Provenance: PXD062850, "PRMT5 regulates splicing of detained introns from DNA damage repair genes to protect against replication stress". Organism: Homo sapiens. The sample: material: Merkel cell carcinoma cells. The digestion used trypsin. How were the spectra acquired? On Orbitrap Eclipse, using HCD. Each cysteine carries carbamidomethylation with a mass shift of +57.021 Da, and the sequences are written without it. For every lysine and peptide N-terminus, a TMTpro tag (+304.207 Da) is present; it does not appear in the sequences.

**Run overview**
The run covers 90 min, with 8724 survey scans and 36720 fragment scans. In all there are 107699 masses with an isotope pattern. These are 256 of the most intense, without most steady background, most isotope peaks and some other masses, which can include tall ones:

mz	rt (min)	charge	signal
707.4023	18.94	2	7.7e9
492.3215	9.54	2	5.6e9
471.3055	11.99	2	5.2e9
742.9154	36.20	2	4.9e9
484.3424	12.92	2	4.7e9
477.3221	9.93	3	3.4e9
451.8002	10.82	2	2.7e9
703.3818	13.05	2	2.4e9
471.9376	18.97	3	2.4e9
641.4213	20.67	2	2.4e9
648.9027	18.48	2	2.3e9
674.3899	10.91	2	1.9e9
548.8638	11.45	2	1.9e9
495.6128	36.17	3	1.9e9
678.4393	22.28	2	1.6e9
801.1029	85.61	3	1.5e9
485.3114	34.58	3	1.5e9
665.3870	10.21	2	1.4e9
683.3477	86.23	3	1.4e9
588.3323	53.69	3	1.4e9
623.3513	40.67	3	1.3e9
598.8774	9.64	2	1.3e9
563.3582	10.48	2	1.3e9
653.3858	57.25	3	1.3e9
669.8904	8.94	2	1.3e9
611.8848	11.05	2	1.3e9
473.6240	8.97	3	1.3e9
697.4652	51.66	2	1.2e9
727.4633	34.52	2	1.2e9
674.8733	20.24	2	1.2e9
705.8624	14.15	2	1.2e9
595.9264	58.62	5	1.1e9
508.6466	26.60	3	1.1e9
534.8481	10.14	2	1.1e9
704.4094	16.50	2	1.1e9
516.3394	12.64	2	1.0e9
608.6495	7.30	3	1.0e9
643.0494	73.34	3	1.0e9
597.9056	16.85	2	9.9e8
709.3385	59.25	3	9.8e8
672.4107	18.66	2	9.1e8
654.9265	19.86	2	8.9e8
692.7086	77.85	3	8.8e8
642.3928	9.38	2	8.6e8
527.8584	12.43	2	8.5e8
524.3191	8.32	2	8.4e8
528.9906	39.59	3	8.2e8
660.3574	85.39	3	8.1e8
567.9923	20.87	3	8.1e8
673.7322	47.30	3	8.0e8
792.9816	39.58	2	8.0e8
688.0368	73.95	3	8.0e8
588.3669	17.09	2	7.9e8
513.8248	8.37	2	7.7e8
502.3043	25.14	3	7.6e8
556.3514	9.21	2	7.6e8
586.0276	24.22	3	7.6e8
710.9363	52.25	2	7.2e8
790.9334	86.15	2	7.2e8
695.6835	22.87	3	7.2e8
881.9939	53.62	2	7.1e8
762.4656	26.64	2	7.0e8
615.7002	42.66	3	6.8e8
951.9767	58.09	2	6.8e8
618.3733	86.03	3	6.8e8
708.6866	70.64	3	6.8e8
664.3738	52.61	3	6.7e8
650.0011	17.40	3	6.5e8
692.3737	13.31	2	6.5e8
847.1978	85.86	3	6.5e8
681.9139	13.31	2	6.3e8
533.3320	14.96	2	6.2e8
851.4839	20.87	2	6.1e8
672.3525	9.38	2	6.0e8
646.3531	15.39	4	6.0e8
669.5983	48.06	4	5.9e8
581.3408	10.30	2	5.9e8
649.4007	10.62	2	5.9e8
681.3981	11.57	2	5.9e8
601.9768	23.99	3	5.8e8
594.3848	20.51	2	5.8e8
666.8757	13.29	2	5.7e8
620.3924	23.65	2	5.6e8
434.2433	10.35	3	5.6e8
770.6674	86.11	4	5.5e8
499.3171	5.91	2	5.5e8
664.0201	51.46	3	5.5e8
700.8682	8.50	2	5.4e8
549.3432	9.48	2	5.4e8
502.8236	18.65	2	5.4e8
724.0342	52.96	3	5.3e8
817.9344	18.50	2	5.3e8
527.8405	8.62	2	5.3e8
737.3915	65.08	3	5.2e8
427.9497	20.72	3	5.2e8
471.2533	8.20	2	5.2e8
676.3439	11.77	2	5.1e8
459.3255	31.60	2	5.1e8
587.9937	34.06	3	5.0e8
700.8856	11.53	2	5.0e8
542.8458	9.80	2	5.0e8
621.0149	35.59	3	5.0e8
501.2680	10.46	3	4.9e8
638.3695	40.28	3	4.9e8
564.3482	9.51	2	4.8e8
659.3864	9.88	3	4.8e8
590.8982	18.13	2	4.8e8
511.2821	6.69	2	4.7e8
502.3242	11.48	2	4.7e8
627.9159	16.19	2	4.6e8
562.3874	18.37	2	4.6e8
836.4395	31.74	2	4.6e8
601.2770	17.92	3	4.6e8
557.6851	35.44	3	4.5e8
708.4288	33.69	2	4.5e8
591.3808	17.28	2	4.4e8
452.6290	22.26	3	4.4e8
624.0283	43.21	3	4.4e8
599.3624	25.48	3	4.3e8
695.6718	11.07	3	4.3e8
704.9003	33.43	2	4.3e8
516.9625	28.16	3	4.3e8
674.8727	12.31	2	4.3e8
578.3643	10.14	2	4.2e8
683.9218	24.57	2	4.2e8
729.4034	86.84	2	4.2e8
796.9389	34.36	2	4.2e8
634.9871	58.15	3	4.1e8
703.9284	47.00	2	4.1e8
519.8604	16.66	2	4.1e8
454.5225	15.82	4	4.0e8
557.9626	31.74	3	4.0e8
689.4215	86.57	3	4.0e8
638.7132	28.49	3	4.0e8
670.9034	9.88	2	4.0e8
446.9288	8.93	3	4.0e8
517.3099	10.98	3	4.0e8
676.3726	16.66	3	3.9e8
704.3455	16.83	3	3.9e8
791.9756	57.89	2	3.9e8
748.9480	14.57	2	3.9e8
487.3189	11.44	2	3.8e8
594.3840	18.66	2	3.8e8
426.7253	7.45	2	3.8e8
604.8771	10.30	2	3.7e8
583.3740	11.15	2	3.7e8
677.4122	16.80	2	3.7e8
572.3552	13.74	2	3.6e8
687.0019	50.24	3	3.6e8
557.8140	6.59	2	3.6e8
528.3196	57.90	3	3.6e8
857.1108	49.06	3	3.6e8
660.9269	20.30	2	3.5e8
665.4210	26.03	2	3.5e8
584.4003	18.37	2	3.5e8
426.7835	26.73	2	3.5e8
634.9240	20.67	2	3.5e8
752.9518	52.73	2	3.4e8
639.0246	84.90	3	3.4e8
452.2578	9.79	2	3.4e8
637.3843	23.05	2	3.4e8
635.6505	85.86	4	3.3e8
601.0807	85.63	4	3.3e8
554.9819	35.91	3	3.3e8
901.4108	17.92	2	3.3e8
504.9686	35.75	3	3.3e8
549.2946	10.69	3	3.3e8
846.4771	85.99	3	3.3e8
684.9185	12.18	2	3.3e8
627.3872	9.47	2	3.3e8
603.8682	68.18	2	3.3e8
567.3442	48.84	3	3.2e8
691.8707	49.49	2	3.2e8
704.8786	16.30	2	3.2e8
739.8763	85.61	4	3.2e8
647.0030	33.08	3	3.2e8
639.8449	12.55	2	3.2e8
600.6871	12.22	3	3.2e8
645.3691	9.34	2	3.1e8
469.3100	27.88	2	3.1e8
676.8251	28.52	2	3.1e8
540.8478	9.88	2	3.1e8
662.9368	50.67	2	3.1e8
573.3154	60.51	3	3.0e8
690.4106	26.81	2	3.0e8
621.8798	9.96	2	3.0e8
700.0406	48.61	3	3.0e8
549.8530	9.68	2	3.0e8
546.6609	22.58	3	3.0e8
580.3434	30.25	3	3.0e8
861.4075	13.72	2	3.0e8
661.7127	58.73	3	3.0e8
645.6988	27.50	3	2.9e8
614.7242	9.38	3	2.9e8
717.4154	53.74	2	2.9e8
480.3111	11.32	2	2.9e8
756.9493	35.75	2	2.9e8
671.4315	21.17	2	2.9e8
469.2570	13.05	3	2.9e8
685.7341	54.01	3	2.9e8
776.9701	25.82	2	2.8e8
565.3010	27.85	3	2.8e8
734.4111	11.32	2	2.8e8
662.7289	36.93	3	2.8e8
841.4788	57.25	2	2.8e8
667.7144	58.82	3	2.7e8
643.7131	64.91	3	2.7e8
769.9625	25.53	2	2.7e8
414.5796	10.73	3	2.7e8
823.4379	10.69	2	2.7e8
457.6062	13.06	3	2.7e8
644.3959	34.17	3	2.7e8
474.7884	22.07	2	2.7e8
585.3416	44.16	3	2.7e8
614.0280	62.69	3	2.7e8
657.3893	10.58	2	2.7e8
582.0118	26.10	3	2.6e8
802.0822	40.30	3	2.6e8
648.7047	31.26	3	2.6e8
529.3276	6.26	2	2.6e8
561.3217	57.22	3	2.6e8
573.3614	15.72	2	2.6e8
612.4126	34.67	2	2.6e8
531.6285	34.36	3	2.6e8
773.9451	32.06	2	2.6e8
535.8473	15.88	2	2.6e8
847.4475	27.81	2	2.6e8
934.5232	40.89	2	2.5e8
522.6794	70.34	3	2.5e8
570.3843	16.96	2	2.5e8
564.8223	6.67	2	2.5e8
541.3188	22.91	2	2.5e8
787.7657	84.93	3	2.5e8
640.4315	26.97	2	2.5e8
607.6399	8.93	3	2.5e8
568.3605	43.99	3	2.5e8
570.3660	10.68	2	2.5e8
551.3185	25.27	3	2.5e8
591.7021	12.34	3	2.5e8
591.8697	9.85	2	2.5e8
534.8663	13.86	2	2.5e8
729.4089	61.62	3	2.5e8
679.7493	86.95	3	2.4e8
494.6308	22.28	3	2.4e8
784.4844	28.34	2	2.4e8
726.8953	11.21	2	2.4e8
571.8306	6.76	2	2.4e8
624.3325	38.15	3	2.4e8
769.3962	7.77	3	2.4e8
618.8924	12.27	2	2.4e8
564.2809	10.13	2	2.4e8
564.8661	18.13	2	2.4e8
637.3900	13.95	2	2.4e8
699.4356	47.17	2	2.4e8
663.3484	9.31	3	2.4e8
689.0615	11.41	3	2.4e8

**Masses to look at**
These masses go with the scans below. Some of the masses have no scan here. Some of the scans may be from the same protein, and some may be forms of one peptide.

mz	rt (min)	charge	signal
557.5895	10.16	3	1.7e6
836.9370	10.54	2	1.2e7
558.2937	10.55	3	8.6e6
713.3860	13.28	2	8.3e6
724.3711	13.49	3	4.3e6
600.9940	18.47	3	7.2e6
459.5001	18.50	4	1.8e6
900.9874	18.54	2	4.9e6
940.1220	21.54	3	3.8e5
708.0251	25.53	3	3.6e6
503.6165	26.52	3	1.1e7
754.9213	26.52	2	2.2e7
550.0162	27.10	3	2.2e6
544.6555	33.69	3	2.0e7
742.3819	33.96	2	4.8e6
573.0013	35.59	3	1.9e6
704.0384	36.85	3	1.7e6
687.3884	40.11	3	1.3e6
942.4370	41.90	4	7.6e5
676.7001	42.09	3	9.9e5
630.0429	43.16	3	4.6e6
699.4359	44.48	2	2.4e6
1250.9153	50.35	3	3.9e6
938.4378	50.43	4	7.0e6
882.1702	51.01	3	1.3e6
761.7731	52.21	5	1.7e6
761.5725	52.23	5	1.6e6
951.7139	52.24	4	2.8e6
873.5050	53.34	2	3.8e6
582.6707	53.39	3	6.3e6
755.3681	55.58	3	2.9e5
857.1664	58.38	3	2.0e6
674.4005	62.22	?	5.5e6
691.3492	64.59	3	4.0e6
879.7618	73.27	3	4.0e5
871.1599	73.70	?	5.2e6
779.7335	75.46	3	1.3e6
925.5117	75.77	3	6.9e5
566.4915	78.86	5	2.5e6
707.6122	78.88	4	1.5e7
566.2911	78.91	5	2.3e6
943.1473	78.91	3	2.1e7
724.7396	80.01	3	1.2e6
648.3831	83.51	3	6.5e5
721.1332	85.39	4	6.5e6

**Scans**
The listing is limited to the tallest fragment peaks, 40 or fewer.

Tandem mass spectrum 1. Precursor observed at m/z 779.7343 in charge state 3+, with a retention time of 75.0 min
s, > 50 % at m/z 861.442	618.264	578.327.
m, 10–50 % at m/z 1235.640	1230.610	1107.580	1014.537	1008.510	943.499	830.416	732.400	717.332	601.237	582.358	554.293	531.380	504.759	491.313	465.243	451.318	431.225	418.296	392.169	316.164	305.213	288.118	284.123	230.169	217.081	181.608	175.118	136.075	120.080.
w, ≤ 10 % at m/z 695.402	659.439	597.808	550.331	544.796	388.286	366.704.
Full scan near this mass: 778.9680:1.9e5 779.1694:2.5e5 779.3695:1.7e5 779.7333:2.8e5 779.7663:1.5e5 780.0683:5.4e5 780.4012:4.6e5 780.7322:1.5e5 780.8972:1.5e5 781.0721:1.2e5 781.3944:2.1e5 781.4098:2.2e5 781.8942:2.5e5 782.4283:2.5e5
Sequences that fit:
1. CLPGEFVSEALLVPEGCR, high
Peak assignments: 175.118 [y(1)]; 392.169 [y(3)]; 618.264 [y(5)]; 717.332 [y(6)]; 830.416 [y(7)]; 943.499 [y(8)]; 1014.537 [y(9)]; 1230.610 [y(11)]; 465.243 [b(1)]; 578.327 [b(2)]; 732.400 [b(4)]; 861.442 [b(5)]; 1008.510 [b(6)]; 1107.580 [b(7)]; 601.237 [y(5)-NH3]; 550.331 [a(2)]; 217.081 [SE internal]; 284.123 [PGE internal]; 288.118 [SEA internal]; 120.080 [Imm-F]; 305.213 [tag ion]

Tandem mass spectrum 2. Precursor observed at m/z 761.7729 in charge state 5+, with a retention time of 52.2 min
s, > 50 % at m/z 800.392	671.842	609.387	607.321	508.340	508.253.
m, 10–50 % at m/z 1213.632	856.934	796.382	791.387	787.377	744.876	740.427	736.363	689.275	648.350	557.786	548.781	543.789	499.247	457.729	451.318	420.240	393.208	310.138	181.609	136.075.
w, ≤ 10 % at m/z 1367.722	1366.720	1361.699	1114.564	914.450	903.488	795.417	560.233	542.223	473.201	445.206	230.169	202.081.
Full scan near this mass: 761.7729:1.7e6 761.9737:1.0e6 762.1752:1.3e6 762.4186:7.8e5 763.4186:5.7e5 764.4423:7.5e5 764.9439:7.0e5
Sequences that fit:
1. DIDHETVVEEQIIGENSPPDYSEYMTGK selected as M+1, fairly high
Peak assignments: 451.318 [y(1)]; 508.340 [y(2)]; 609.387 [y(3)]; 740.427 [y(4)]; 903.488 [y(5)]; 796.382 [y(11)^2+]; 420.240 [b(1)]; 648.350 [b(3)]; 393.208 [b(4)^2+]; 914.450 [b(5)]; 457.729 [b(5)^2+]; 508.253 [b(6)^2+]; 1114.564 [b(7)]; 557.786 [b(7)^2+]; 1213.632 [b(8)]; 607.321 [b(8)^2+]; 671.842 [b(9)^2+]; 736.363 [b(10)^2+]; 800.392 [b(11)^2+]; 856.934 [b(12)^2+]; 787.377 [y(11)-H2O^2+]; 499.247 [b(6)-H2O^2+]; 548.781 [b(7)-H2O^2+]; 791.387 [b(11)-H2O^2+]; 202.081 [NS internal]; 310.138 [PPD internal]; 473.201 [PPDY internal]; 560.233 [PPDYS internal]; 689.275 [PPDYSE internal]; 136.075 [Imm-Y]

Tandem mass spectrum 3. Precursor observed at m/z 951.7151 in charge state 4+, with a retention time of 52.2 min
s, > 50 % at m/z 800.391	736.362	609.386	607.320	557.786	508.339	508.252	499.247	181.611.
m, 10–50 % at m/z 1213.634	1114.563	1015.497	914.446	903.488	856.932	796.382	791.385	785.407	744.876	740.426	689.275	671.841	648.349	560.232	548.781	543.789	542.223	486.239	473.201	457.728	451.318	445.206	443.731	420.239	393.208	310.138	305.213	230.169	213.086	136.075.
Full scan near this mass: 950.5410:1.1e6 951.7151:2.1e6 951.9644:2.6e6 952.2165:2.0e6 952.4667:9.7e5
Sequences that fit:
1. DIDHETVVEEQIIGENSPPDYSEYMTGK, high
Peak assignments: 451.318 [y(1)]; 508.339 [y(2)]; 609.386 [y(3)]; 740.426 [y(4)]; 903.488 [y(5)]; 796.382 [y(11)^2+]; 420.239 [b(1)]; 648.349 [b(3)]; 785.407 [b(4)]; 393.208 [b(4)^2+]; 914.446 [b(5)]; 457.728 [b(5)^2+]; 1015.497 [b(6)]; 508.252 [b(6)^2+]; 1114.563 [b(7)]; 557.786 [b(7)^2+]; 1213.634 [b(8)]; 607.320 [b(8)^2+]; 671.841 [b(9)^2+]; 736.362 [b(10)^2+]; 800.391 [b(11)^2+]; 856.932 [b(12)^2+]; 443.731 [y(5)-NH3^2+]; 499.247 [b(6)-H2O^2+]; 548.781 [b(7)-H2O^2+]; 791.385 [b(11)-H2O^2+]; 213.086 [PD internal]; 310.138 [PPD internal]; 473.201 [PPDY internal]; 560.232 [PPDYS internal]; 689.275 [PPDYSE internal]; 136.075 [Imm-Y]; 305.213 [tag ion]

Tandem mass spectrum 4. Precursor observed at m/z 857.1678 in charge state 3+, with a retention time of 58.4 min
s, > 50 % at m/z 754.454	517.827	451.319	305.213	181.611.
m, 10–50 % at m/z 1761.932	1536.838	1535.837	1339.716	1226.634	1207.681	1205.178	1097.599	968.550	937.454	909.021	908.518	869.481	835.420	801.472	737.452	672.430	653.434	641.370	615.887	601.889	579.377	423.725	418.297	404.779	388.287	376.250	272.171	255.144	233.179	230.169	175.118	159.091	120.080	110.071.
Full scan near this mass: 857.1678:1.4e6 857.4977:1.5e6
Sequences that fit:
1. AKPEPVIEEVDLANLAPR, high
Peak assignments: 175.118 [y(1)]; 272.171 [y(2)]; 641.370 [y(6)]; 754.454 [y(7)]; 869.481 [y(8)]; 968.550 [y(9)]; 1097.599 [y(10)]; 1226.634 [y(11)]; 1339.716 [y(12)]; 1535.837 [y(14)]; 1761.932 [y(16)]; 376.250 [b(1)]; 404.779 [b(2)^2+]; 517.827 [b(4)^2+]; 615.887 [b(6)^2+]; 672.430 [b(7)^2+]; 801.472 [b(9)^2+]; 908.518 [b(11)^2+]; 255.144 [y(2)-NH3]; 305.213 [tag ion]; 909.021 [b(11)^2+ 13C]; 1536.838 [y(14) 13C]

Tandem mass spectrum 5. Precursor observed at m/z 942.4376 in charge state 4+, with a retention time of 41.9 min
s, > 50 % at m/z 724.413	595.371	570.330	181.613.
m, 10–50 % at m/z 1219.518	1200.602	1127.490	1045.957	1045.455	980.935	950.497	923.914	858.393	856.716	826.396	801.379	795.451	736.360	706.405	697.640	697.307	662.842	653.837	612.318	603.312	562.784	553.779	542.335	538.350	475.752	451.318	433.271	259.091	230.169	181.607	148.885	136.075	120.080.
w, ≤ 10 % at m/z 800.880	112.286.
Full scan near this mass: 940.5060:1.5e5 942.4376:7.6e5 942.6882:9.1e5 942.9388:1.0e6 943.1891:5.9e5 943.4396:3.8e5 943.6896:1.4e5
Sequences that fit:
1. QHPPADSSVTM[Oxidation]EDMNEYSNIEEFAEGSK, high
Peak assignments: 451.318 [y(1)]; 538.350 [y(2)]; 595.371 [y(3)]; 724.413 [y(4)]; 795.451 [y(5)]; 1200.602 [y(8)]; 433.271 [b(1)]; 570.330 [b(2)]; 950.497 [b(6)]; 475.752 [b(6)^2+]; 562.784 [b(8)^2+]; 612.318 [b(9)^2+]; 662.842 [b(10)^2+]; 736.360 [b(11)^2+]; 800.880 [b(12)^2+]; 858.393 [b(13)^2+]; 923.914 [b(14)^2+]; 980.935 [b(15)^2+]; 1045.455 [b(16)^2+]; 706.405 [y(4)-H2O]; 553.779 [b(8)-H2O^2+]; 603.312 [b(9)-H2O^2+]; 653.837 [b(10)-H2O^2+]; 542.335 [a(2)]; 259.091 [EE internal]; 120.080 [Imm-F]; 136.075 [Imm-Y]; 801.379 [b(12)^2+ 13C]; 1045.957 [b(16)^2+ 13C]

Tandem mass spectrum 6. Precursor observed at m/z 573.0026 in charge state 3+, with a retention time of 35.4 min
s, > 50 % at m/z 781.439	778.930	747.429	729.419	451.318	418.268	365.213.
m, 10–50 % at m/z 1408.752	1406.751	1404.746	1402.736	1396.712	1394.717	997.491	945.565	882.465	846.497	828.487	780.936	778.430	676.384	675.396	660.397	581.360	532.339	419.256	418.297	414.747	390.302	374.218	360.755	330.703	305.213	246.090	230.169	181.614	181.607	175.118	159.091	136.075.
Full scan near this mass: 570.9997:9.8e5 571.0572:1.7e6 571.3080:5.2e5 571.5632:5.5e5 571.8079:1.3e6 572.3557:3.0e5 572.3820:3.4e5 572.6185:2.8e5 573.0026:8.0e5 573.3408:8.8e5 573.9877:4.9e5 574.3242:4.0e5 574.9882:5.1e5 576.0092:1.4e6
Sequences that fit:
1. LYWDDLKR, high
Peak assignments: 175.118 [y(1)]; 360.755 [y(3)^2+]; 418.268 [y(4)^2+]; 418.297 [b(1)]; 581.360 [b(2)]; 882.465 [b(4)]; 997.491 [b(5)]; 390.302 [a(1)]; 136.075 [Imm-Y]; 159.091 [Imm-W]; 305.213 [tag ion]

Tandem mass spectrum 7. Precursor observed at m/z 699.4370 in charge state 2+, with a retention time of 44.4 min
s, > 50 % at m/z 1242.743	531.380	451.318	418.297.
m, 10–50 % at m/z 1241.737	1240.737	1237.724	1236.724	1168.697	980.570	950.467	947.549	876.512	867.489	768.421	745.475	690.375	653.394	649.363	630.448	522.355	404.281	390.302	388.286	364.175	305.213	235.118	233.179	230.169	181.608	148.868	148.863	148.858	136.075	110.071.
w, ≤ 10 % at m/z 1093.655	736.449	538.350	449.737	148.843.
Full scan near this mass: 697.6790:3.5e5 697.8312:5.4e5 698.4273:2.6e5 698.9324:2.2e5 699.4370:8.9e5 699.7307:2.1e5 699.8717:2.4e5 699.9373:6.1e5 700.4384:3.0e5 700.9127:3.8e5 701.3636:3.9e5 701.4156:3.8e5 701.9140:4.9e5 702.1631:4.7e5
Sequences that fit:
1. ILVDMAK, high
Peak assignments: 451.318 [y(1)]; 522.355 [y(2)]; 653.394 [y(3)]; 768.421 [y(4)]; 867.489 [y(5)]; 980.570 [y(6)]; 418.297 [b(1)]; 531.380 [b(2)]; 630.448 [b(3)]; 745.475 [b(4)]; 876.512 [b(5)]; 947.549 [b(6)]; 390.302 [a(1)]; 305.213 [tag ion]

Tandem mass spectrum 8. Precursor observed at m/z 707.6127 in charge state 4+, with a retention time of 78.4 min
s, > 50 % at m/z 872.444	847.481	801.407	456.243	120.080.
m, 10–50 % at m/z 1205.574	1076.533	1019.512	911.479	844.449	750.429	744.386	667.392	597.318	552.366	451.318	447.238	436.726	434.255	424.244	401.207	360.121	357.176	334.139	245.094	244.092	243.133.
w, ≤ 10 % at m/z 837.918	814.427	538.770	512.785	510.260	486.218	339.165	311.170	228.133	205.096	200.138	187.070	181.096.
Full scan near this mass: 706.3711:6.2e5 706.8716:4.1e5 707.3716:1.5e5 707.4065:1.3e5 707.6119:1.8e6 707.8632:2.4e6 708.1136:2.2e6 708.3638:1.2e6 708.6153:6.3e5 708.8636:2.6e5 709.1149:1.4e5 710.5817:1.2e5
Sequences that fit:
1. EYFGAFGEIENIELPM[Oxidation]DTK, high
Peak assignments: 451.318 [y(1)]; 552.366 [y(2)]; 667.392 [y(3)]; 814.427 [y(4)]; 911.479 [y(5)]; 456.243 [y(5)^2+]; 512.785 [y(6)^2+]; 434.255 [b(1)]; 597.318 [b(2)]; 744.386 [b(3)]; 801.407 [b(4)]; 872.444 [b(5)]; 1019.512 [b(6)]; 1076.533 [b(7)]; 1205.574 [b(8)]; 750.429 [y(4)-CH4SO]; 847.481 [y(5)-CH4SO]; 424.244 [y(5)-CH4SO^2+]; 447.238 [y(5)-H2O^2+]; 844.449 [a(5)]; 187.070 [GE internal]; 200.138 [NI-CO internal]; 205.096 [FG internal]; 228.133 [NI internal]; 243.133 [EI internal]; 244.092 [EN internal]; 245.094 [PM[Oxidation] internal]; 334.139 [FGE internal]; 339.165 [IEN-H2O internal]; 357.176 [IEN internal]; 360.121 [PM[Oxidation]D internal]; 486.218 [EIEN internal]; 120.080 [Imm-F]

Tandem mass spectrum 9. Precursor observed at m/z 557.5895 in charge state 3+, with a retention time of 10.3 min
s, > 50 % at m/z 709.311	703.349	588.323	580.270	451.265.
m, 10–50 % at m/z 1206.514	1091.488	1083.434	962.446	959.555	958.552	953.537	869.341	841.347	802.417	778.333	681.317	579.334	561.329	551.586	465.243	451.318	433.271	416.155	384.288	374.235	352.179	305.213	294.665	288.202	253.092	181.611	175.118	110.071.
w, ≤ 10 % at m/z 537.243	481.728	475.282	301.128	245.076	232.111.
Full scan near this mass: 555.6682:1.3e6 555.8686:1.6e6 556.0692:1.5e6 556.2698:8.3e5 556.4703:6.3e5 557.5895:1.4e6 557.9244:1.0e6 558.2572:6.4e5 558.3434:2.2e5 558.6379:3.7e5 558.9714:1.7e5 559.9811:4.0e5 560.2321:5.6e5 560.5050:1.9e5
Sequences that fit:
1. CDECVDHYLR, high
Peak assignments: 175.118 [y(1)]; 288.202 [y(2)]; 451.265 [y(3)]; 588.323 [y(4)]; 294.665 [y(4)^2+]; 703.349 [y(5)]; 352.179 [y(5)^2+]; 802.417 [y(6)]; 962.446 [y(7)]; 481.728 [y(7)^2+]; 1091.488 [y(8)]; 1206.514 [y(9)]; 465.243 [b(1)]; 580.270 [b(2)]; 709.311 [b(3)]; 869.341 [b(4)]; 1083.434 [b(6)]; 537.243 [y(8)-H2O^2+]; 681.317 [a(3)]; 841.347 [a(4)]; 551.586 [precursor-H2O^3+]; 245.076 [DE internal]; 253.092 [DH internal]; 301.128 [HY internal]; 416.155 [DHY internal]; 110.071 [Imm-H]; 305.213 [tag ion]

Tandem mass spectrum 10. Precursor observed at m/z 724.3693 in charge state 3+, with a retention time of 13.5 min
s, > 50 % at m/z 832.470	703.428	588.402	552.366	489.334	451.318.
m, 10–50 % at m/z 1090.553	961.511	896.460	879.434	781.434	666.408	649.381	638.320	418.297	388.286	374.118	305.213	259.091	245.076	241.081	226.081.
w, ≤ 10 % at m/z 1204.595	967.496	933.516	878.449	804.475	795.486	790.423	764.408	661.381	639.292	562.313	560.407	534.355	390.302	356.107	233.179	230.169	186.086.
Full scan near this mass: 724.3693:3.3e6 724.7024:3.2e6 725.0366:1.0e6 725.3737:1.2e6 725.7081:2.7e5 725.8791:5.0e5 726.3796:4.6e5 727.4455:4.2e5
Sequences that fit:
1. LAVDEEENADN[Deamidated]NTK, fairly high
2. LAVDEEENADNN[Deamidated]TK, very low
Same sequence; the site is what is uncertain.
Peak assignments for the first candidate: 451.318 [y(1)]; 552.366 [y(2)]; 666.408 [y(3)]; 781.434 [y(4)]; 896.460 [y(5)]; 967.496 [y(6)]; 418.297 [b(1)]; 489.334 [b(2)]; 588.402 [b(3)]; 703.428 [b(4)]; 832.470 [b(5)]; 961.511 [b(6)]; 1090.553 [b(7)]; 1204.595 [b(8)]; 534.355 [y(2)-H2O]; 649.381 [y(3)-NH3]; 764.408 [y(4)-NH3]; 878.449 [y(5)-H2O]; 879.434 [y(5)-NH3]; 390.302 [a(1)]; 560.407 [a(3)]; 804.475 [a(5)]; 933.516 [a(6)]; 186.086 [NA internal]; 241.081 [EE-H2O internal]; 245.076 [DE internal]; 259.091 [EE internal]; 356.107 [DEE-H2O internal]; 374.118 [DEE internal]; 305.213 [tag ion]

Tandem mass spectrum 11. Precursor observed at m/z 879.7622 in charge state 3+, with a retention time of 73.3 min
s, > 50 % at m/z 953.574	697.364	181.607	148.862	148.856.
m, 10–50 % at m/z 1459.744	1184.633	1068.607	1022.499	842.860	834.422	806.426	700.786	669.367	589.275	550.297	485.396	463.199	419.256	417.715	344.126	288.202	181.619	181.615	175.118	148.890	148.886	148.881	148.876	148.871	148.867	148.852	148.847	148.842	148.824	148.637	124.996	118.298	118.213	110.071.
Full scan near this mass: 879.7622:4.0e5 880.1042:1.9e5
Sequences that fit: no peptide assigned

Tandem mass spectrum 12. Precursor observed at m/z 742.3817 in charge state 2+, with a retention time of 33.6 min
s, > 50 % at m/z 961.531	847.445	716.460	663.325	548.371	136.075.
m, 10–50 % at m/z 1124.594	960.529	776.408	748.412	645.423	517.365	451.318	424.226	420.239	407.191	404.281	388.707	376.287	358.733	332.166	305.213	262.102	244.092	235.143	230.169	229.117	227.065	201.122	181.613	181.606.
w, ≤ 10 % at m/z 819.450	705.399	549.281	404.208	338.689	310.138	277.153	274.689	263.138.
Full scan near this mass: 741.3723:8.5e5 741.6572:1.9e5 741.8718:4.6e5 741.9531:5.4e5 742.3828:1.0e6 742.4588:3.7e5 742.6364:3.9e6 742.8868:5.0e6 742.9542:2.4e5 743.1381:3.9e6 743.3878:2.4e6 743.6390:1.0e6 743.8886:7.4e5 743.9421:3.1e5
Sequences that fit:
1. DENLALYVEN, high
Peak assignments: 262.102 [y(2)]; 420.239 [b(1)]; 549.281 [b(2)]; 663.325 [b(3)]; 776.408 [b(4)]; 847.445 [b(5)]; 960.529 [b(6)]; 244.092 [y(2)-H2O]; 748.412 [a(4)]; 819.450 [a(5)]; 136.075 [Imm-Y]; 305.213 [tag ion]

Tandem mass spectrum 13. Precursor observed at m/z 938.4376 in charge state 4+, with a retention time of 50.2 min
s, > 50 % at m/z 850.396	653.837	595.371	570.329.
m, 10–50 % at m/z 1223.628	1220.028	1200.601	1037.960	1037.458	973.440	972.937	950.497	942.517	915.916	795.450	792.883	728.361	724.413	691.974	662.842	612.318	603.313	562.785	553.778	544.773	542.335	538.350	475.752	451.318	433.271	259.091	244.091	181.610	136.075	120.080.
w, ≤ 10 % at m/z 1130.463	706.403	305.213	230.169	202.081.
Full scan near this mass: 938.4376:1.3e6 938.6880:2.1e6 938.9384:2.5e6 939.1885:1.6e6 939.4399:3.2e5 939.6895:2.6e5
Relative to scan 5, this peptide measures about 16.00 Da lighter. Shared peaks include that scan's b(9)^2+, b(10)^2+, y(1), y(2), y(3), y(4), y(5) and y(8). Moved by the same mass, divided by the ion's charge: that scan's b(11)^2+ to 728.361, b(12)^2+ to 792.883, b(13)^2+ to 850.396, b(14)^2+ to 915.916, b(15)^2+ to 972.937.
Sequences that fit:
1. QHPPADSSVTMEDMNEYSNIEEFAEGSK, high
Peak assignments: 451.318 [y(1)]; 538.350 [y(2)]; 595.371 [y(3)]; 724.413 [y(4)]; 795.450 [y(5)]; 942.517 [y(6)]; 1200.601 [y(8)]; 433.271 [b(1)]; 570.329 [b(2)]; 950.497 [b(6)]; 475.752 [b(6)^2+]; 562.785 [b(8)^2+]; 1223.628 [b(9)]; 612.318 [b(9)^2+]; 662.842 [b(10)^2+]; 728.361 [b(11)^2+]; 792.883 [b(12)^2+]; 850.396 [b(13)^2+]; 915.916 [b(14)^2+]; 972.937 [b(15)^2+]; 1037.458 [b(16)^2+]; 706.403 [y(4)-H2O]; 553.778 [b(8)-H2O^2+]; 603.313 [b(9)-H2O^2+]; 653.837 [b(10)-H2O^2+]; 542.335 [a(2)]; 202.081 [SN internal]; 244.091 [NE internal]; 259.091 [EE internal]; 120.080 [Imm-F]; 136.075 [Imm-Y]; 305.213 [tag ion]; 973.440 [b(15)^2+ 13C]; 1037.960 [b(16)^2+ 13C]

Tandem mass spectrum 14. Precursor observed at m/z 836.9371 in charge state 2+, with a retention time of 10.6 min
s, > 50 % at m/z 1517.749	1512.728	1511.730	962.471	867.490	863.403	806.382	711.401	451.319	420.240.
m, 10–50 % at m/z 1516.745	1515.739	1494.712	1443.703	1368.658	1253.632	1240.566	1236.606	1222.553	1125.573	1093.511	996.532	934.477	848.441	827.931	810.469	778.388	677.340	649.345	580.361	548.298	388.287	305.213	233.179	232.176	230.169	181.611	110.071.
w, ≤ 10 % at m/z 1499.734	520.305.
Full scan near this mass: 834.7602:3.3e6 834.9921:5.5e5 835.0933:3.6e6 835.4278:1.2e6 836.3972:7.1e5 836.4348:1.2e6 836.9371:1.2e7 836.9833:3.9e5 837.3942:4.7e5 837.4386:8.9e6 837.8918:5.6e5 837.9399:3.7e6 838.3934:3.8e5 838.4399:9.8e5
Sequences that fit:
1. DQEEGVMEK, high
Peak assignments: 451.319 [y(1)]; 580.361 [y(2)]; 711.401 [y(3)]; 810.469 [y(4)]; 867.490 [y(5)]; 996.532 [y(6)]; 1125.573 [y(7)]; 1253.632 [y(8)]; 420.240 [b(1)]; 548.298 [b(2)]; 677.340 [b(3)]; 806.382 [b(4)]; 863.403 [b(5)]; 962.471 [b(6)]; 1093.511 [b(7)]; 1222.553 [b(8)]; 1236.606 [y(8)-NH3]; 520.305 [a(2)]; 649.345 [a(3)]; 778.388 [a(4)]; 934.477 [a(6)]; 827.931 [precursor-H2O^2+]; 305.213 [tag ion]

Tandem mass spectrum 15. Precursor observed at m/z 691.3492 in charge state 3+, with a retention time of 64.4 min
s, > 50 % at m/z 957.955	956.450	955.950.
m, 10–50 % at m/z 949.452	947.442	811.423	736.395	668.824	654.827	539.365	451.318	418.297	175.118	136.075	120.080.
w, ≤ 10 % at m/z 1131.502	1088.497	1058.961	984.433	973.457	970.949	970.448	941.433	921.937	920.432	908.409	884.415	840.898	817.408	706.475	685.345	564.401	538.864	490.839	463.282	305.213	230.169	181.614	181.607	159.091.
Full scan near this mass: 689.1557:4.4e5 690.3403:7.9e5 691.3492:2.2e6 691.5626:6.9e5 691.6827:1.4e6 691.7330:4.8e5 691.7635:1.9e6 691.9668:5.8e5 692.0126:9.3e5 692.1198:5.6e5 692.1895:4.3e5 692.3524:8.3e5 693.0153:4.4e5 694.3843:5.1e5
Sequences that fit:
1. SAFSNLFGGEPLSYTR, carrying a sodium ion in place of a proton (+21.982 Da) at an undetermined site, low
Peak assignments: 175.118 [y(1)]; 736.395 [y(6)]; 840.898 [y(15)^2+]; 463.282 [b(2)]; 811.423 [b(5)]; 984.433 [y(9)-NH3]; 1131.502 [y(10)-NH3]; 685.345 [precursor-H2O^3+]; 120.080 [Imm-F]; 136.075 [Imm-Y]; 305.213 [tag ion]

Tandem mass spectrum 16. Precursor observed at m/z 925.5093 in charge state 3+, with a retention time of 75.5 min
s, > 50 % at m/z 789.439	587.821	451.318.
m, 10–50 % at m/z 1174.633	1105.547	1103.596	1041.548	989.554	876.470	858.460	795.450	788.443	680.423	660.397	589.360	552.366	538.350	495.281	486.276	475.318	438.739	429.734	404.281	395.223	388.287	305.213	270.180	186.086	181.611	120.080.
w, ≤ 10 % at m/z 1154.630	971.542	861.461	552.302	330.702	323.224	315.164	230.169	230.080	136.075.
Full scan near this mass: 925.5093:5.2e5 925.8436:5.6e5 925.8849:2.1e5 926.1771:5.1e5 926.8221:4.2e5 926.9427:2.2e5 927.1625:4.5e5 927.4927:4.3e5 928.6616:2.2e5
Sequences that fit:
1. VANAESLNAIGVLIYM[Oxidation]DQTK, high
Peak assignments: 451.318 [y(1)]; 552.366 [y(2)]; 680.423 [y(3)]; 795.450 [y(4)]; 1105.547 [y(6)]; 404.281 [b(1)]; 475.318 [b(2)]; 589.360 [b(3)]; 660.397 [b(4)]; 789.439 [b(5)]; 876.470 [b(6)]; 989.554 [b(7)]; 1103.596 [b(8)]; 1174.633 [b(9)]; 1041.548 [y(6)-CH4SO]; 1154.630 [y(7)-CH4SO]; 858.460 [b(6)-H2O]; 971.542 [b(7)-H2O]; 186.086 [AN internal]; 270.180 [IGV internal]; 315.164 [SLN internal]; 136.075 [Imm-Y]; 305.213 [tag ion]

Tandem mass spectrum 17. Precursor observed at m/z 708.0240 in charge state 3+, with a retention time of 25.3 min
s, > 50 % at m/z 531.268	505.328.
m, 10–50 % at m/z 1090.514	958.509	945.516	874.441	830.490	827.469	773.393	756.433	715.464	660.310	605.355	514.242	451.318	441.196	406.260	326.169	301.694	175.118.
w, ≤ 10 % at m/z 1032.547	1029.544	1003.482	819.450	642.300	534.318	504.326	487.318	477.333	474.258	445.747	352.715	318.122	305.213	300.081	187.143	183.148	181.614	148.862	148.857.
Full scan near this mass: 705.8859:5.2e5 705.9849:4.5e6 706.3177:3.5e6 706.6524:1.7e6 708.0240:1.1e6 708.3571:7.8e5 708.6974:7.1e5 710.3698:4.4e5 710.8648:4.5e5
Sequences that fit:
1. TVPIDDSSETLEPVCR, high
Peak assignments: 175.118 [y(1)]; 531.268 [y(4)]; 660.310 [y(5)]; 773.393 [y(6)]; 874.441 [y(7)]; 1003.482 [y(8)]; 1090.514 [y(9)]; 406.260 [b(1)]; 505.328 [b(2)]; 715.464 [b(4)]; 830.490 [b(5)]; 945.516 [b(6)]; 1032.547 [b(7)]; 318.122 [y(2)-NH3]; 514.242 [y(4)-NH3]; 642.300 [y(5)-H2O]; 487.318 [b(2)-H2O]; 477.333 [a(2)]; 326.169 [PID internal]; 441.196 [PIDD internal]; 305.213 [tag ion]

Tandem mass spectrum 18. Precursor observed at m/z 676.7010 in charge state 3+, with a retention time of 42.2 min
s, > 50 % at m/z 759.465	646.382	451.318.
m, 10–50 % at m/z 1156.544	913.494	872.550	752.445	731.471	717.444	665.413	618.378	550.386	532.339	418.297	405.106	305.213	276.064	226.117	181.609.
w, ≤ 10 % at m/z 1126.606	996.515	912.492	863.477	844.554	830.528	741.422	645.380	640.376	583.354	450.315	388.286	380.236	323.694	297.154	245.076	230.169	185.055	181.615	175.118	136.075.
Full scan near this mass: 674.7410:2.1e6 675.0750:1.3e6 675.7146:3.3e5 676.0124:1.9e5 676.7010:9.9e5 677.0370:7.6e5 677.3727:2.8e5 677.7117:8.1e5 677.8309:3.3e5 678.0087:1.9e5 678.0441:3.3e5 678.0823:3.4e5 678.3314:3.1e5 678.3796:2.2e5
Sequences that fit:
1. LNNLICDESDVK, high
Peak assignments: 451.318 [y(1)]; 550.386 [y(2)]; 665.413 [y(3)]; 752.445 [y(4)]; 996.515 [y(6)]; 1156.544 [y(7)]; 418.297 [b(1)]; 532.339 [b(2)]; 646.382 [b(3)]; 759.465 [b(4)]; 872.550 [b(5)]; 863.477 [y(5)-H2O]; 731.471 [a(4)]; 844.554 [a(5)]; 245.076 [DE internal]; 276.064 [CD internal]; 405.106 [CDE internal]; 305.213 [tag ion]

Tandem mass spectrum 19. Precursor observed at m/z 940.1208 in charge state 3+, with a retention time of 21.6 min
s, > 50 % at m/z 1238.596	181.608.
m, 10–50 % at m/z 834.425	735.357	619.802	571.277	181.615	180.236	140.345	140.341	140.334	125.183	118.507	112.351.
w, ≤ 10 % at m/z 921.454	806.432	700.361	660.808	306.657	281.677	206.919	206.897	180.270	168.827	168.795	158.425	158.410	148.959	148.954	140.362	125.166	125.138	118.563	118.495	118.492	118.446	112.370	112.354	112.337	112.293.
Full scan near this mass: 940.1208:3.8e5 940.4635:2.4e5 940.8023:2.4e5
Sequences that fit:
1. DNSNVSNNNGFIPPNETPEEAVR, fairly high
Peak assignments: 700.361 [y(6)]; 571.277 [y(10)^2+]; 1238.596 [y(11)]; 619.802 [y(11)^2+]; 735.357 [b(4)]; 834.425 [b(5)]; 921.454 [b(6)]; 806.432 [a(5)]

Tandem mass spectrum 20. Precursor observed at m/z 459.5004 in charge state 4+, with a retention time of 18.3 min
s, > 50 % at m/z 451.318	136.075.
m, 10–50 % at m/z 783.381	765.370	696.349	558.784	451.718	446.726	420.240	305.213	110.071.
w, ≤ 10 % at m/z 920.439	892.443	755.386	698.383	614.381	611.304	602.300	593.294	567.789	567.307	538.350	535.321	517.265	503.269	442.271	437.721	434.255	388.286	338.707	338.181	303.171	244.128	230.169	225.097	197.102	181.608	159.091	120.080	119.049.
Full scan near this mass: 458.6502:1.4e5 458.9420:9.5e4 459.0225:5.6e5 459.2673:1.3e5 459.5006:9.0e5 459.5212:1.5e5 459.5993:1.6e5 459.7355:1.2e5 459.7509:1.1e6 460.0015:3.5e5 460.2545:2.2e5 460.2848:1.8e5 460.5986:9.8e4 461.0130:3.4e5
Sequences that fit:
1. DFESHITSYK, high
Peak assignments: 451.318 [y(1)]; 614.381 [y(2)]; 420.240 [b(1)]; 567.307 [b(2)]; 696.349 [b(3)]; 783.381 [b(4)]; 920.439 [b(5)]; 517.265 [b(6)^2+]; 567.789 [b(7)^2+]; 611.304 [b(8)^2+]; 765.370 [b(4)-H2O]; 451.718 [b(5)-H2O^2+]; 558.784 [b(7)-H2O^2+]; 602.300 [b(8)-H2O^2+]; 755.386 [a(4)]; 892.443 [a(5)]; 197.102 [SH-CO internal]; 225.097 [SH internal]; 338.181 [SHI internal]; 110.071 [Imm-H]; 120.080 [Imm-F]; 136.075 [Imm-Y]; 305.213 [tag ion]

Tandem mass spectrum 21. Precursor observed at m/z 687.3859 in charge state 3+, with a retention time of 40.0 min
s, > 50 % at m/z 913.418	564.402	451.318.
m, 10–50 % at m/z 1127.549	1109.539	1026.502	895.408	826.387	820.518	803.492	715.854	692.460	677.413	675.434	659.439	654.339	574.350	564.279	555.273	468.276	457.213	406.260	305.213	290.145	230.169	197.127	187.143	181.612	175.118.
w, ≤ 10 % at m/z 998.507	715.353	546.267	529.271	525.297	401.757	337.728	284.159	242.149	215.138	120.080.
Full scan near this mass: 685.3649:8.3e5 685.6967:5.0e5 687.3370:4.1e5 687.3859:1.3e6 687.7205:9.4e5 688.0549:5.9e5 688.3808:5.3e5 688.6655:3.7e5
Sequences that fit:
1. YGEGDSLTLQQLK, high
Peak assignments: 451.318 [y(1)]; 564.402 [y(2)]; 692.460 [y(3)]; 820.518 [y(4)]; 468.276 [b(1)]; 525.297 [b(2)]; 654.339 [b(3)]; 826.387 [b(5)]; 913.418 [b(6)]; 1026.502 [b(7)]; 1127.549 [b(8)]; 675.434 [y(3)-NH3]; 803.492 [y(4)-NH3]; 895.408 [b(6)-H2O]; 1109.539 [b(8)-H2O]; 998.507 [a(7)]; 187.143 [LT-CO internal]; 197.127 [LT-H2O internal]; 215.138 [LT internal]; 242.149 [LQ internal]; 305.213 [tag ion]

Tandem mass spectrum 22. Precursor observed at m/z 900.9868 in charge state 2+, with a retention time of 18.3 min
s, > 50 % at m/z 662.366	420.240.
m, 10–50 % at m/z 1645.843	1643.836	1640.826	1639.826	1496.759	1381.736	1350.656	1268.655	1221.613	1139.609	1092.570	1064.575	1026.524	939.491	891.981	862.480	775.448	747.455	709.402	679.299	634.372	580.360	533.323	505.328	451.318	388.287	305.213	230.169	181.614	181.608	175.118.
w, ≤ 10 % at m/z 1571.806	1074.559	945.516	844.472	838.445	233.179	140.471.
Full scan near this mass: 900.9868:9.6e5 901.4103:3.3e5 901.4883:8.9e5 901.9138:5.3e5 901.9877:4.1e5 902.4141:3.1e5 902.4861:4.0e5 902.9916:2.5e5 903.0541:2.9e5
Sequences that fit:
1. DIEISTEEEK, high
Peak assignments: 451.318 [y(1)]; 580.360 [y(2)]; 709.402 [y(3)]; 838.445 [y(4)]; 939.491 [y(5)]; 1026.524 [y(6)]; 1139.609 [y(7)]; 1268.655 [y(8)]; 1381.736 [y(9)]; 420.240 [b(1)]; 533.323 [b(2)]; 662.366 [b(3)]; 775.448 [b(4)]; 862.480 [b(5)]; 1092.570 [b(7)]; 1221.613 [b(8)]; 1350.656 [b(9)]; 844.472 [b(5)-H2O]; 945.516 [b(6)-H2O]; 1074.559 [b(7)-H2O]; 505.328 [a(2)]; 634.372 [a(3)]; 747.455 [a(4)]; 1064.575 [a(7)]; 891.981 [precursor-H2O^2+]; 305.213 [tag ion]

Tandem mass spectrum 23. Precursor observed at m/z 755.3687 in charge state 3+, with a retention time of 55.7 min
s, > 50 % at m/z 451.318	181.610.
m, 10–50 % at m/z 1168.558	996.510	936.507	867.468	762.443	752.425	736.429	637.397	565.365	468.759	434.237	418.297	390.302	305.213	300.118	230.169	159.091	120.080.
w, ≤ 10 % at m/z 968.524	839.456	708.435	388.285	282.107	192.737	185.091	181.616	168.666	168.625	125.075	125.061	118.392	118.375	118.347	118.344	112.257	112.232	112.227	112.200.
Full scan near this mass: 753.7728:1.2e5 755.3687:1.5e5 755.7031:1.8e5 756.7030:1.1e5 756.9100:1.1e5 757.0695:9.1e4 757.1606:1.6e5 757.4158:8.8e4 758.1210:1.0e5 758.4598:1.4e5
Sequences that fit:
1. LFGNMEGDCPSDWK, high
Peak assignments: 451.318 [y(1)]; 637.397 [y(2)]; 752.425 [y(3)]; 839.456 [y(4)]; 936.507 [y(5)]; 468.759 [y(5)^2+]; 418.297 [b(1)]; 565.365 [b(2)]; 736.429 [b(4)]; 867.468 [b(5)]; 996.510 [b(6)]; 1168.558 [b(8)]; 390.302 [a(1)]; 708.435 [a(4)]; 185.091 [PS internal]; 282.107 [PSD-H2O internal]; 300.118 [PSD internal]; 120.080 [Imm-F]; 159.091 [Imm-W]; 305.213 [tag ion]

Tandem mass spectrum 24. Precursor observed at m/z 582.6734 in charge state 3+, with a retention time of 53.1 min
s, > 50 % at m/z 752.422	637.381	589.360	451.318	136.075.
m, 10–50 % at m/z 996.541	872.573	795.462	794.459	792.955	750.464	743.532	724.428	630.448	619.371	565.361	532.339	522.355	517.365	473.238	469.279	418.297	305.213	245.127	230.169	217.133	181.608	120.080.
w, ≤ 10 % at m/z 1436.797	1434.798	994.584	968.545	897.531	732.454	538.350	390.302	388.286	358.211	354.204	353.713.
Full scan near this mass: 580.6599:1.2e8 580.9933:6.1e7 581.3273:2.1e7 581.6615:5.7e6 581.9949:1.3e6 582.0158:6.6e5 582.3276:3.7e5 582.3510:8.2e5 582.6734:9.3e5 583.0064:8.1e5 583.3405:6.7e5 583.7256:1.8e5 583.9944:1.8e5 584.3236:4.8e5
Sequences that fit:
1. LNGYPFLDAK, high
Peak assignments: 451.318 [y(1)]; 522.355 [y(2)]; 637.381 [y(3)]; 750.464 [y(4)]; 897.531 [y(5)]; 994.584 [y(6)]; 418.297 [b(1)]; 532.339 [b(2)]; 589.360 [b(3)]; 752.422 [b(4)]; 996.541 [b(6)]; 619.371 [y(3)-H2O]; 732.454 [y(4)-H2O]; 390.302 [a(1)]; 724.428 [a(4)]; 968.545 [a(6)]; 217.133 [PF-CO internal]; 245.127 [PF internal]; 358.211 [PFL internal]; 473.238 [PFLD internal]; 120.080 [Imm-F]; 136.075 [Imm-Y]; 305.213 [tag ion]

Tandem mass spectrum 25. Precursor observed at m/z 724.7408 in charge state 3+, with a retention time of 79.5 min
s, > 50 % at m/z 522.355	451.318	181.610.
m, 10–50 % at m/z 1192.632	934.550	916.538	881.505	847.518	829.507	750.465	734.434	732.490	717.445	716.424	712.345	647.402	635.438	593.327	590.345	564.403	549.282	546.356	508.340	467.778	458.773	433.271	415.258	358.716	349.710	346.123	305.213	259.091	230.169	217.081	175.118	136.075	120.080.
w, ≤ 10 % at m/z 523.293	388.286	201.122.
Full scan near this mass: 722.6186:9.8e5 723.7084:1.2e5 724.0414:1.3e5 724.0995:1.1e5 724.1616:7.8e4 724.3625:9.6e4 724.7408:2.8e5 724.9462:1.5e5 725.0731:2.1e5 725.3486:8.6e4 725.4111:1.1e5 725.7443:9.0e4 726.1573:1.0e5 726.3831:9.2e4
Sequences that fit:
1. QLTSISEEVMDLAK, high
Peak assignments: 451.318 [y(1)]; 522.355 [y(2)]; 635.438 [y(3)]; 750.465 [y(4)]; 881.505 [y(5)]; 433.271 [b(1)]; 546.356 [b(2)]; 647.402 [b(3)]; 734.434 [b(4)]; 847.518 [b(5)]; 934.550 [b(6)]; 1192.632 [b(8)]; 716.424 [b(4)-H2O]; 829.507 [b(5)-H2O]; 916.538 [b(6)-H2O]; 201.122 [SI internal]; 217.081 [SE internal]; 259.091 [EE internal]; 346.123 [SEE internal]; 305.213 [tag ion]

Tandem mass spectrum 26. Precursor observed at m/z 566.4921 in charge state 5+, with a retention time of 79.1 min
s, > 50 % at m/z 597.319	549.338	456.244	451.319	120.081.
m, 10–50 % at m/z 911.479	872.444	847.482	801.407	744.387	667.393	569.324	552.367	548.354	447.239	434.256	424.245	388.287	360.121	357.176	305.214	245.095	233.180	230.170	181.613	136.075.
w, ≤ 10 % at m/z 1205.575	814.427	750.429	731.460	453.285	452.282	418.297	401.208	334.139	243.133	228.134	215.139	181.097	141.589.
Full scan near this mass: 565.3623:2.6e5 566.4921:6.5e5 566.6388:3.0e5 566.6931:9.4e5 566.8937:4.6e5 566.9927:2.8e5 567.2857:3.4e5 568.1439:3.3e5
Sequences that fit:
1. EYFGAFGEIENIELPM[Oxidation]DTK selected as M+1, high
Peak assignments: 451.319 [y(1)]; 552.367 [y(2)]; 667.393 [y(3)]; 814.427 [y(4)]; 911.479 [y(5)]; 456.244 [y(5)^2+]; 434.256 [b(1)]; 597.319 [b(2)]; 744.387 [b(3)]; 801.407 [b(4)]; 872.444 [b(5)]; 1205.575 [b(8)]; 750.429 [y(4)-CH4SO]; 847.482 [y(5)-CH4SO]; 424.245 [y(5)-CH4SO^2+]; 447.239 [y(5)-H2O^2+]; 569.324 [a(2)]; 215.139 [EI-CO internal]; 228.134 [NI internal]; 243.133 [EI internal]; 245.095 [PM[Oxidation] internal]; 334.139 [FGE internal]; 357.176 [IEN internal]; 360.121 [PM[Oxidation]D internal]; 120.081 [Imm-F]; 136.075 [Imm-Y]; 305.214 [tag ion]

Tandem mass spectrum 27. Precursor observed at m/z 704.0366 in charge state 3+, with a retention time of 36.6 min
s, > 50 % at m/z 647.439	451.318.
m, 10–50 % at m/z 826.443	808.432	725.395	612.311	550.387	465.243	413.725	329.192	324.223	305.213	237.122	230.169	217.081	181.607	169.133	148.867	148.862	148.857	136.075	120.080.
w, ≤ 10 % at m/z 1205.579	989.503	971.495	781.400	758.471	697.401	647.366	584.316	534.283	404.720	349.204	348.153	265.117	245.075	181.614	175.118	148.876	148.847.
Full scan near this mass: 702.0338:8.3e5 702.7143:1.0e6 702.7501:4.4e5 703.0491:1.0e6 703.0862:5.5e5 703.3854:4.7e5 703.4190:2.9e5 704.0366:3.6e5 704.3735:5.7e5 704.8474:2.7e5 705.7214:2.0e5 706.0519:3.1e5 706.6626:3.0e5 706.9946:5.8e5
Sequences that fit:
1. CFITYTDEEPVK, high
Peak assignments: 451.318 [y(1)]; 550.387 [y(2)]; 647.439 [y(3)]; 324.223 [y(3)^2+]; 465.243 [b(1)]; 612.311 [b(2)]; 725.395 [b(3)]; 826.443 [b(4)]; 989.503 [b(5)]; 1205.579 [b(7)]; 758.471 [y(4)-H2O]; 808.432 [b(4)-H2O]; 971.495 [b(5)-H2O]; 584.316 [a(2)]; 697.401 [a(3)]; 217.081 [TD internal]; 237.122 [TY-CO internal]; 245.075 [DE internal]; 265.117 [TY internal]; 120.080 [Imm-F]; 136.075 [Imm-Y]; 305.213 [tag ion]

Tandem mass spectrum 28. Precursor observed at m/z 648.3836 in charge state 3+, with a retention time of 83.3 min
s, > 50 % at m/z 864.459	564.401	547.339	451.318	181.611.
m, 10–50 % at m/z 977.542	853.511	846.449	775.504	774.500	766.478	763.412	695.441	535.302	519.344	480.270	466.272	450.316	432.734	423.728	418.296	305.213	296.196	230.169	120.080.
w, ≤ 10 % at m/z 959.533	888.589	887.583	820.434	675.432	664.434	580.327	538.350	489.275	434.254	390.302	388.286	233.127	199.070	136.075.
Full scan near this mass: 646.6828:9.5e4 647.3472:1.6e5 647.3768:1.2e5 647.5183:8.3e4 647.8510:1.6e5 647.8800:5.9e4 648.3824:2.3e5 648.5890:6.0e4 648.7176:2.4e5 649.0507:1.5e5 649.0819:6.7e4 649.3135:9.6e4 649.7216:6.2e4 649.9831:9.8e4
Sequences that fit:
1. LETDTLLSAMLK, high
Peak assignments: 451.318 [y(1)]; 564.401 [y(2)]; 695.441 [y(3)]; 766.478 [y(4)]; 853.511 [y(5)]; 466.272 [y(10)^3+]; 418.296 [b(1)]; 547.339 [b(2)]; 763.412 [b(4)]; 864.459 [b(5)]; 977.542 [b(6)]; 846.449 [b(5)-H2O]; 959.533 [b(6)-H2O]; 390.302 [a(1)]; 519.344 [a(2)]; 305.213 [tag ion]

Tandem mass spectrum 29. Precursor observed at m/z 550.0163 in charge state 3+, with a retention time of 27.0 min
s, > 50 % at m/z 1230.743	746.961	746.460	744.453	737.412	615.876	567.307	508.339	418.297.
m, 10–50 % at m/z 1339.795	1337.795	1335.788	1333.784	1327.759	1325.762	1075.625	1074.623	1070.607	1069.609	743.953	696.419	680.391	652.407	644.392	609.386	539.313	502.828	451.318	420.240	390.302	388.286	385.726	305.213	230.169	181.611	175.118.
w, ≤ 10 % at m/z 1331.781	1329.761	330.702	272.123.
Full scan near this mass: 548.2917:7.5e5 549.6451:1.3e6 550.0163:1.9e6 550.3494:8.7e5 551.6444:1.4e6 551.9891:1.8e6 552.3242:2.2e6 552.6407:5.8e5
Sequences that fit:
1. IPELNKVAR, fairly high
2. LPELKGNIR, very low
More than one sequence is compatible with the scan.
Peak assignments for the first candidate: 175.118 [y(1)]; 502.828 [y(6)^2+]; 1230.743 [y(8)]; 615.876 [y(8)^2+]; 418.297 [b(1)]; 644.392 [b(3)]; 652.407 [b(6)^2+]; 390.302 [a(1)]; 305.213 [tag ion]

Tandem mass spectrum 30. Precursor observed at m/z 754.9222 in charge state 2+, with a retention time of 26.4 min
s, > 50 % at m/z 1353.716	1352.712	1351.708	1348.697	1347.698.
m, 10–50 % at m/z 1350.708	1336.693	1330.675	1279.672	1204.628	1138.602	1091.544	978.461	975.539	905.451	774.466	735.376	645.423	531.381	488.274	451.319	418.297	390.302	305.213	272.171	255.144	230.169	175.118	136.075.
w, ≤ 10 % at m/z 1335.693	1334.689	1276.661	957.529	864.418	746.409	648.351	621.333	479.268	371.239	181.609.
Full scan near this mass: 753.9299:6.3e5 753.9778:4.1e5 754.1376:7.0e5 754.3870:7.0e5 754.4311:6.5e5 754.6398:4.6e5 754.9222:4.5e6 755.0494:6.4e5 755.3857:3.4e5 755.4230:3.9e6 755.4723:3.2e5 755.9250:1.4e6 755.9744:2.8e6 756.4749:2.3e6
Sequences that fit:
1. LLNENSYVPR, high
Peak assignments: 175.118 [y(1)]; 272.171 [y(2)]; 371.239 [y(3)]; 621.333 [y(5)]; 735.376 [y(6)]; 864.418 [y(7)]; 978.461 [y(8)]; 1091.544 [y(9)]; 418.297 [b(1)]; 531.381 [b(2)]; 645.423 [b(3)]; 774.466 [b(4)]; 975.539 [b(6)]; 1138.602 [b(7)]; 255.144 [y(2)-NH3]; 957.529 [b(6)-H2O]; 390.302 [a(1)]; 746.409 [precursor-NH3^2+]; 136.075 [Imm-Y]; 305.213 [tag ion]

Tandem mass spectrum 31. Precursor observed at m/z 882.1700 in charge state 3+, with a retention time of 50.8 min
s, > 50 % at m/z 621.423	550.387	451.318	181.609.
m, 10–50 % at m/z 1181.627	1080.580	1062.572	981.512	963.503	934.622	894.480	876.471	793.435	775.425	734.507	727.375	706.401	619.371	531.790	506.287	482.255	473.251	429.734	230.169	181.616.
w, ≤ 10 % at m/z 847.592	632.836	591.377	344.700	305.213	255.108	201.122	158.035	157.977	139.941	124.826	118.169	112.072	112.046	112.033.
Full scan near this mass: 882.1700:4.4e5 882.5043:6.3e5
Sequences that fit:
1. SNLSSTSVTTNGTGVSLLAVK, high
Peak assignments: 451.318 [y(1)]; 550.387 [y(2)]; 621.423 [y(3)]; 734.507 [y(4)]; 847.592 [y(5)]; 934.622 [y(6)]; 506.287 [b(2)]; 619.371 [b(3)]; 706.401 [b(4)]; 793.435 [b(5)]; 894.480 [b(6)]; 981.512 [b(7)]; 1080.580 [b(8)]; 1181.627 [b(9)]; 775.425 [b(5)-H2O]; 876.471 [b(6)-H2O]; 963.503 [b(7)-H2O]; 1062.572 [b(8)-H2O]; 591.377 [a(3)]; 201.122 [LS internal]; 305.213 [tag ion]

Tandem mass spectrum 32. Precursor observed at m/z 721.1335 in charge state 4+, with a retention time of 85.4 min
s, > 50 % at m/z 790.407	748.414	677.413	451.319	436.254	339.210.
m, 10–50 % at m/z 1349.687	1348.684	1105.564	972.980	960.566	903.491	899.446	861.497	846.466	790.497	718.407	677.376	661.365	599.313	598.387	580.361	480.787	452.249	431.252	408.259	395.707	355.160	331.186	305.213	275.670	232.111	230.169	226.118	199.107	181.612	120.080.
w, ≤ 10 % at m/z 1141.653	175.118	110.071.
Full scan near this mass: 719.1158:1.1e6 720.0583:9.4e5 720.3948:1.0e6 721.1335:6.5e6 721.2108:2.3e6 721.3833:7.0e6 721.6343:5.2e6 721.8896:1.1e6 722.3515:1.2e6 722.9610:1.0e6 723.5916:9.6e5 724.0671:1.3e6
Sequences that fit:
1. MPQELIEASNWHGFFLPEK, high
Peak assignments: 451.319 [y(1)]; 580.361 [y(2)]; 677.413 [y(3)]; 339.210 [y(3)^2+]; 790.497 [y(4)]; 1141.653 [y(7)]; 436.254 [b(1)]; 661.365 [b(3)]; 790.407 [b(4)]; 903.491 [b(5)]; 899.446 [b(13)^2+]; 972.980 [b(14)^2+]; 408.259 [a(1)]; 226.118 [PQ internal]; 355.160 [PQE internal]; 110.071 [Imm-H]; 120.080 [Imm-F]; 305.213 [tag ion]

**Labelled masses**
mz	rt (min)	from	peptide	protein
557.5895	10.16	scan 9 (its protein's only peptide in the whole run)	CDECVDHYLR	ARHGAP5 (rests on one peptide)
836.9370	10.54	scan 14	DQEEGVMEK	SLC39A14
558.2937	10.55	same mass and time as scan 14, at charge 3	DQEEGVMEK	SLC39A14
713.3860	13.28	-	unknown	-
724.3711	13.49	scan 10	LAVDEEENADN[Deamidated]NTK (site uncertain)	TFRC
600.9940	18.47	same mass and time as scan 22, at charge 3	DIEISTEEEK	LARP7
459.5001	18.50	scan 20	DFESHITSYK	EIF3CL (or a close relative)
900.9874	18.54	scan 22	DIEISTEEEK	LARP7
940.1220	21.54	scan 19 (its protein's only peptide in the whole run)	DNSNVSNNNGFIPPNETPEEAVR	RNF139 (rests on one peptide)
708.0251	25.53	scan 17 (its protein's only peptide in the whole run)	TVPIDDSSETLEPVCR	USP16 (rests on one peptide)
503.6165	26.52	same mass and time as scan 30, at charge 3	LLNENSYVPR	TFRC
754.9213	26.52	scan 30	LLNENSYVPR	TFRC
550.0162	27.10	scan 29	IPELNKVAR	TFRC
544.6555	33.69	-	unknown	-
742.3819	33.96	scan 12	DENLALYVEN	TFRC
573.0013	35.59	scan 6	LYWDDLKR	TFRC
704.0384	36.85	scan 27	CFITYTDEEPVK	HNRNPDL
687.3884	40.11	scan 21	YGEGDSLTLQQLK	SLC39A14
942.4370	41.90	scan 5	QHPPADSSVTM[Oxidation]EDMNEYSNIEEFAEGSK	HNRNPDL
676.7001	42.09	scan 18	LNNLICDESDVK	ELP4
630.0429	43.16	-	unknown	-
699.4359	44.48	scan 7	ILVDMAK	WRN
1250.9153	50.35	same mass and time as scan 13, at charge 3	QHPPADSSVTMEDMNEYSNIEEFAEGSK	HNRNPDL
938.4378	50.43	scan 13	QHPPADSSVTMEDMNEYSNIEEFAEGSK	HNRNPDL
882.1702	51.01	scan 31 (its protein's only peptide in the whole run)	SNLSSTSVTTNGTGVSLLAVK	EYA4 (rests on one peptide)
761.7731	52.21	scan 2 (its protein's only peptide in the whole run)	DIDHETVVEEQIIGENSPPDYSEYMTGK selected as M+1	YY1 (rests on one peptide)
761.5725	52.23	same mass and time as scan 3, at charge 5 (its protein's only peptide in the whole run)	DIDHETVVEEQIIGENSPPDYSEYMTGK	YY1 (rests on one peptide)
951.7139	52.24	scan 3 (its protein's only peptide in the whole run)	DIDHETVVEEQIIGENSPPDYSEYMTGK	YY1 (rests on one peptide)
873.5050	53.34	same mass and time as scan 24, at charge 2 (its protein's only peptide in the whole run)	LNGYPFLDAK	CLCN3 (rests on one peptide)
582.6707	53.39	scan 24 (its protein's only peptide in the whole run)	LNGYPFLDAK	CLCN3 (rests on one peptide)
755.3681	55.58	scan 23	LFGNMEGDCPSDWK	TFRC
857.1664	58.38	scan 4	AKPEPVIEEVDLANLAPR	CCDC12
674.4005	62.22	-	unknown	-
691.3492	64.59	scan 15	SAFSNLFGGEPLSYTR with a sodium ion in place of a proton (+21.982 Da); the site is not settled (only a guess)	TFRC, if the peptide is right
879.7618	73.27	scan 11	unknown	-
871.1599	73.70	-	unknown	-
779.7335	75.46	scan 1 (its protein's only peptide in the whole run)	CLPGEFVSEALLVPEGCR	APLP1 (rests on one peptide)
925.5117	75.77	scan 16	VANAESLNAIGVLIYM[Oxidation]DQTK	TFRC
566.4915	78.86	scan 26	EYFGAFGEIENIELPM[Oxidation]DTK selected as M+1	HNRNPDL
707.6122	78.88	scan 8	EYFGAFGEIENIELPM[Oxidation]DTK	HNRNPDL
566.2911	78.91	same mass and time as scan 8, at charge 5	EYFGAFGEIENIELPM[Oxidation]DTK	HNRNPDL
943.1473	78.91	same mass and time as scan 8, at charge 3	EYFGAFGEIENIELPM[Oxidation]DTK	HNRNPDL
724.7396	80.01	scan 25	QLTSISEEVMDLAK	WRN
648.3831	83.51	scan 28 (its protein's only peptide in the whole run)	LETDTLLSAMLK	ZBED6 (rests on one peptide)
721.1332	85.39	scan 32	MPQELIEASNWHGFFLPEK	ELP4

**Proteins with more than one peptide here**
- Scans 5, 8, 13, 26 and 27: 3 peptides of Heterogeneous nuclear ribonucleoprotein D-like (HNRNPDL, O14979). These scans cover residues 110-137, 251-269 and 277-288 of its 420 residues.
- Scans 6, 10, 12, 16, 23, 29 and 30: 7 peptides of Transferrin receptor protein 1 (TFRC, P02786). These scans cover residues 40-53, 122-129, 146-155, 162-171, 268-287, 345-358 and 580-588 of its 760 residues. Scan 15 may belong here too.
- Scans 7 and 25: 2 peptides of Bifunctional 3'-5' exonuclease/ATP-dependent helicase WRN (WRN, Q14191). These scans cover residues 253-266 and 1183-1189 of its 1432 residues.
- Scans 14 and 21: 2 peptides of Metal cation symporter ZIP14 (SLC39A14, Q15043). These scans cover residues 51-63 and 268-276 of its 492 residues.
- Scans 18 and 32: 2 peptides of Elongator complex protein 4 (ELP4, Q96EB1). These scans cover residues 190-208 and 356-367 of its 424 residues.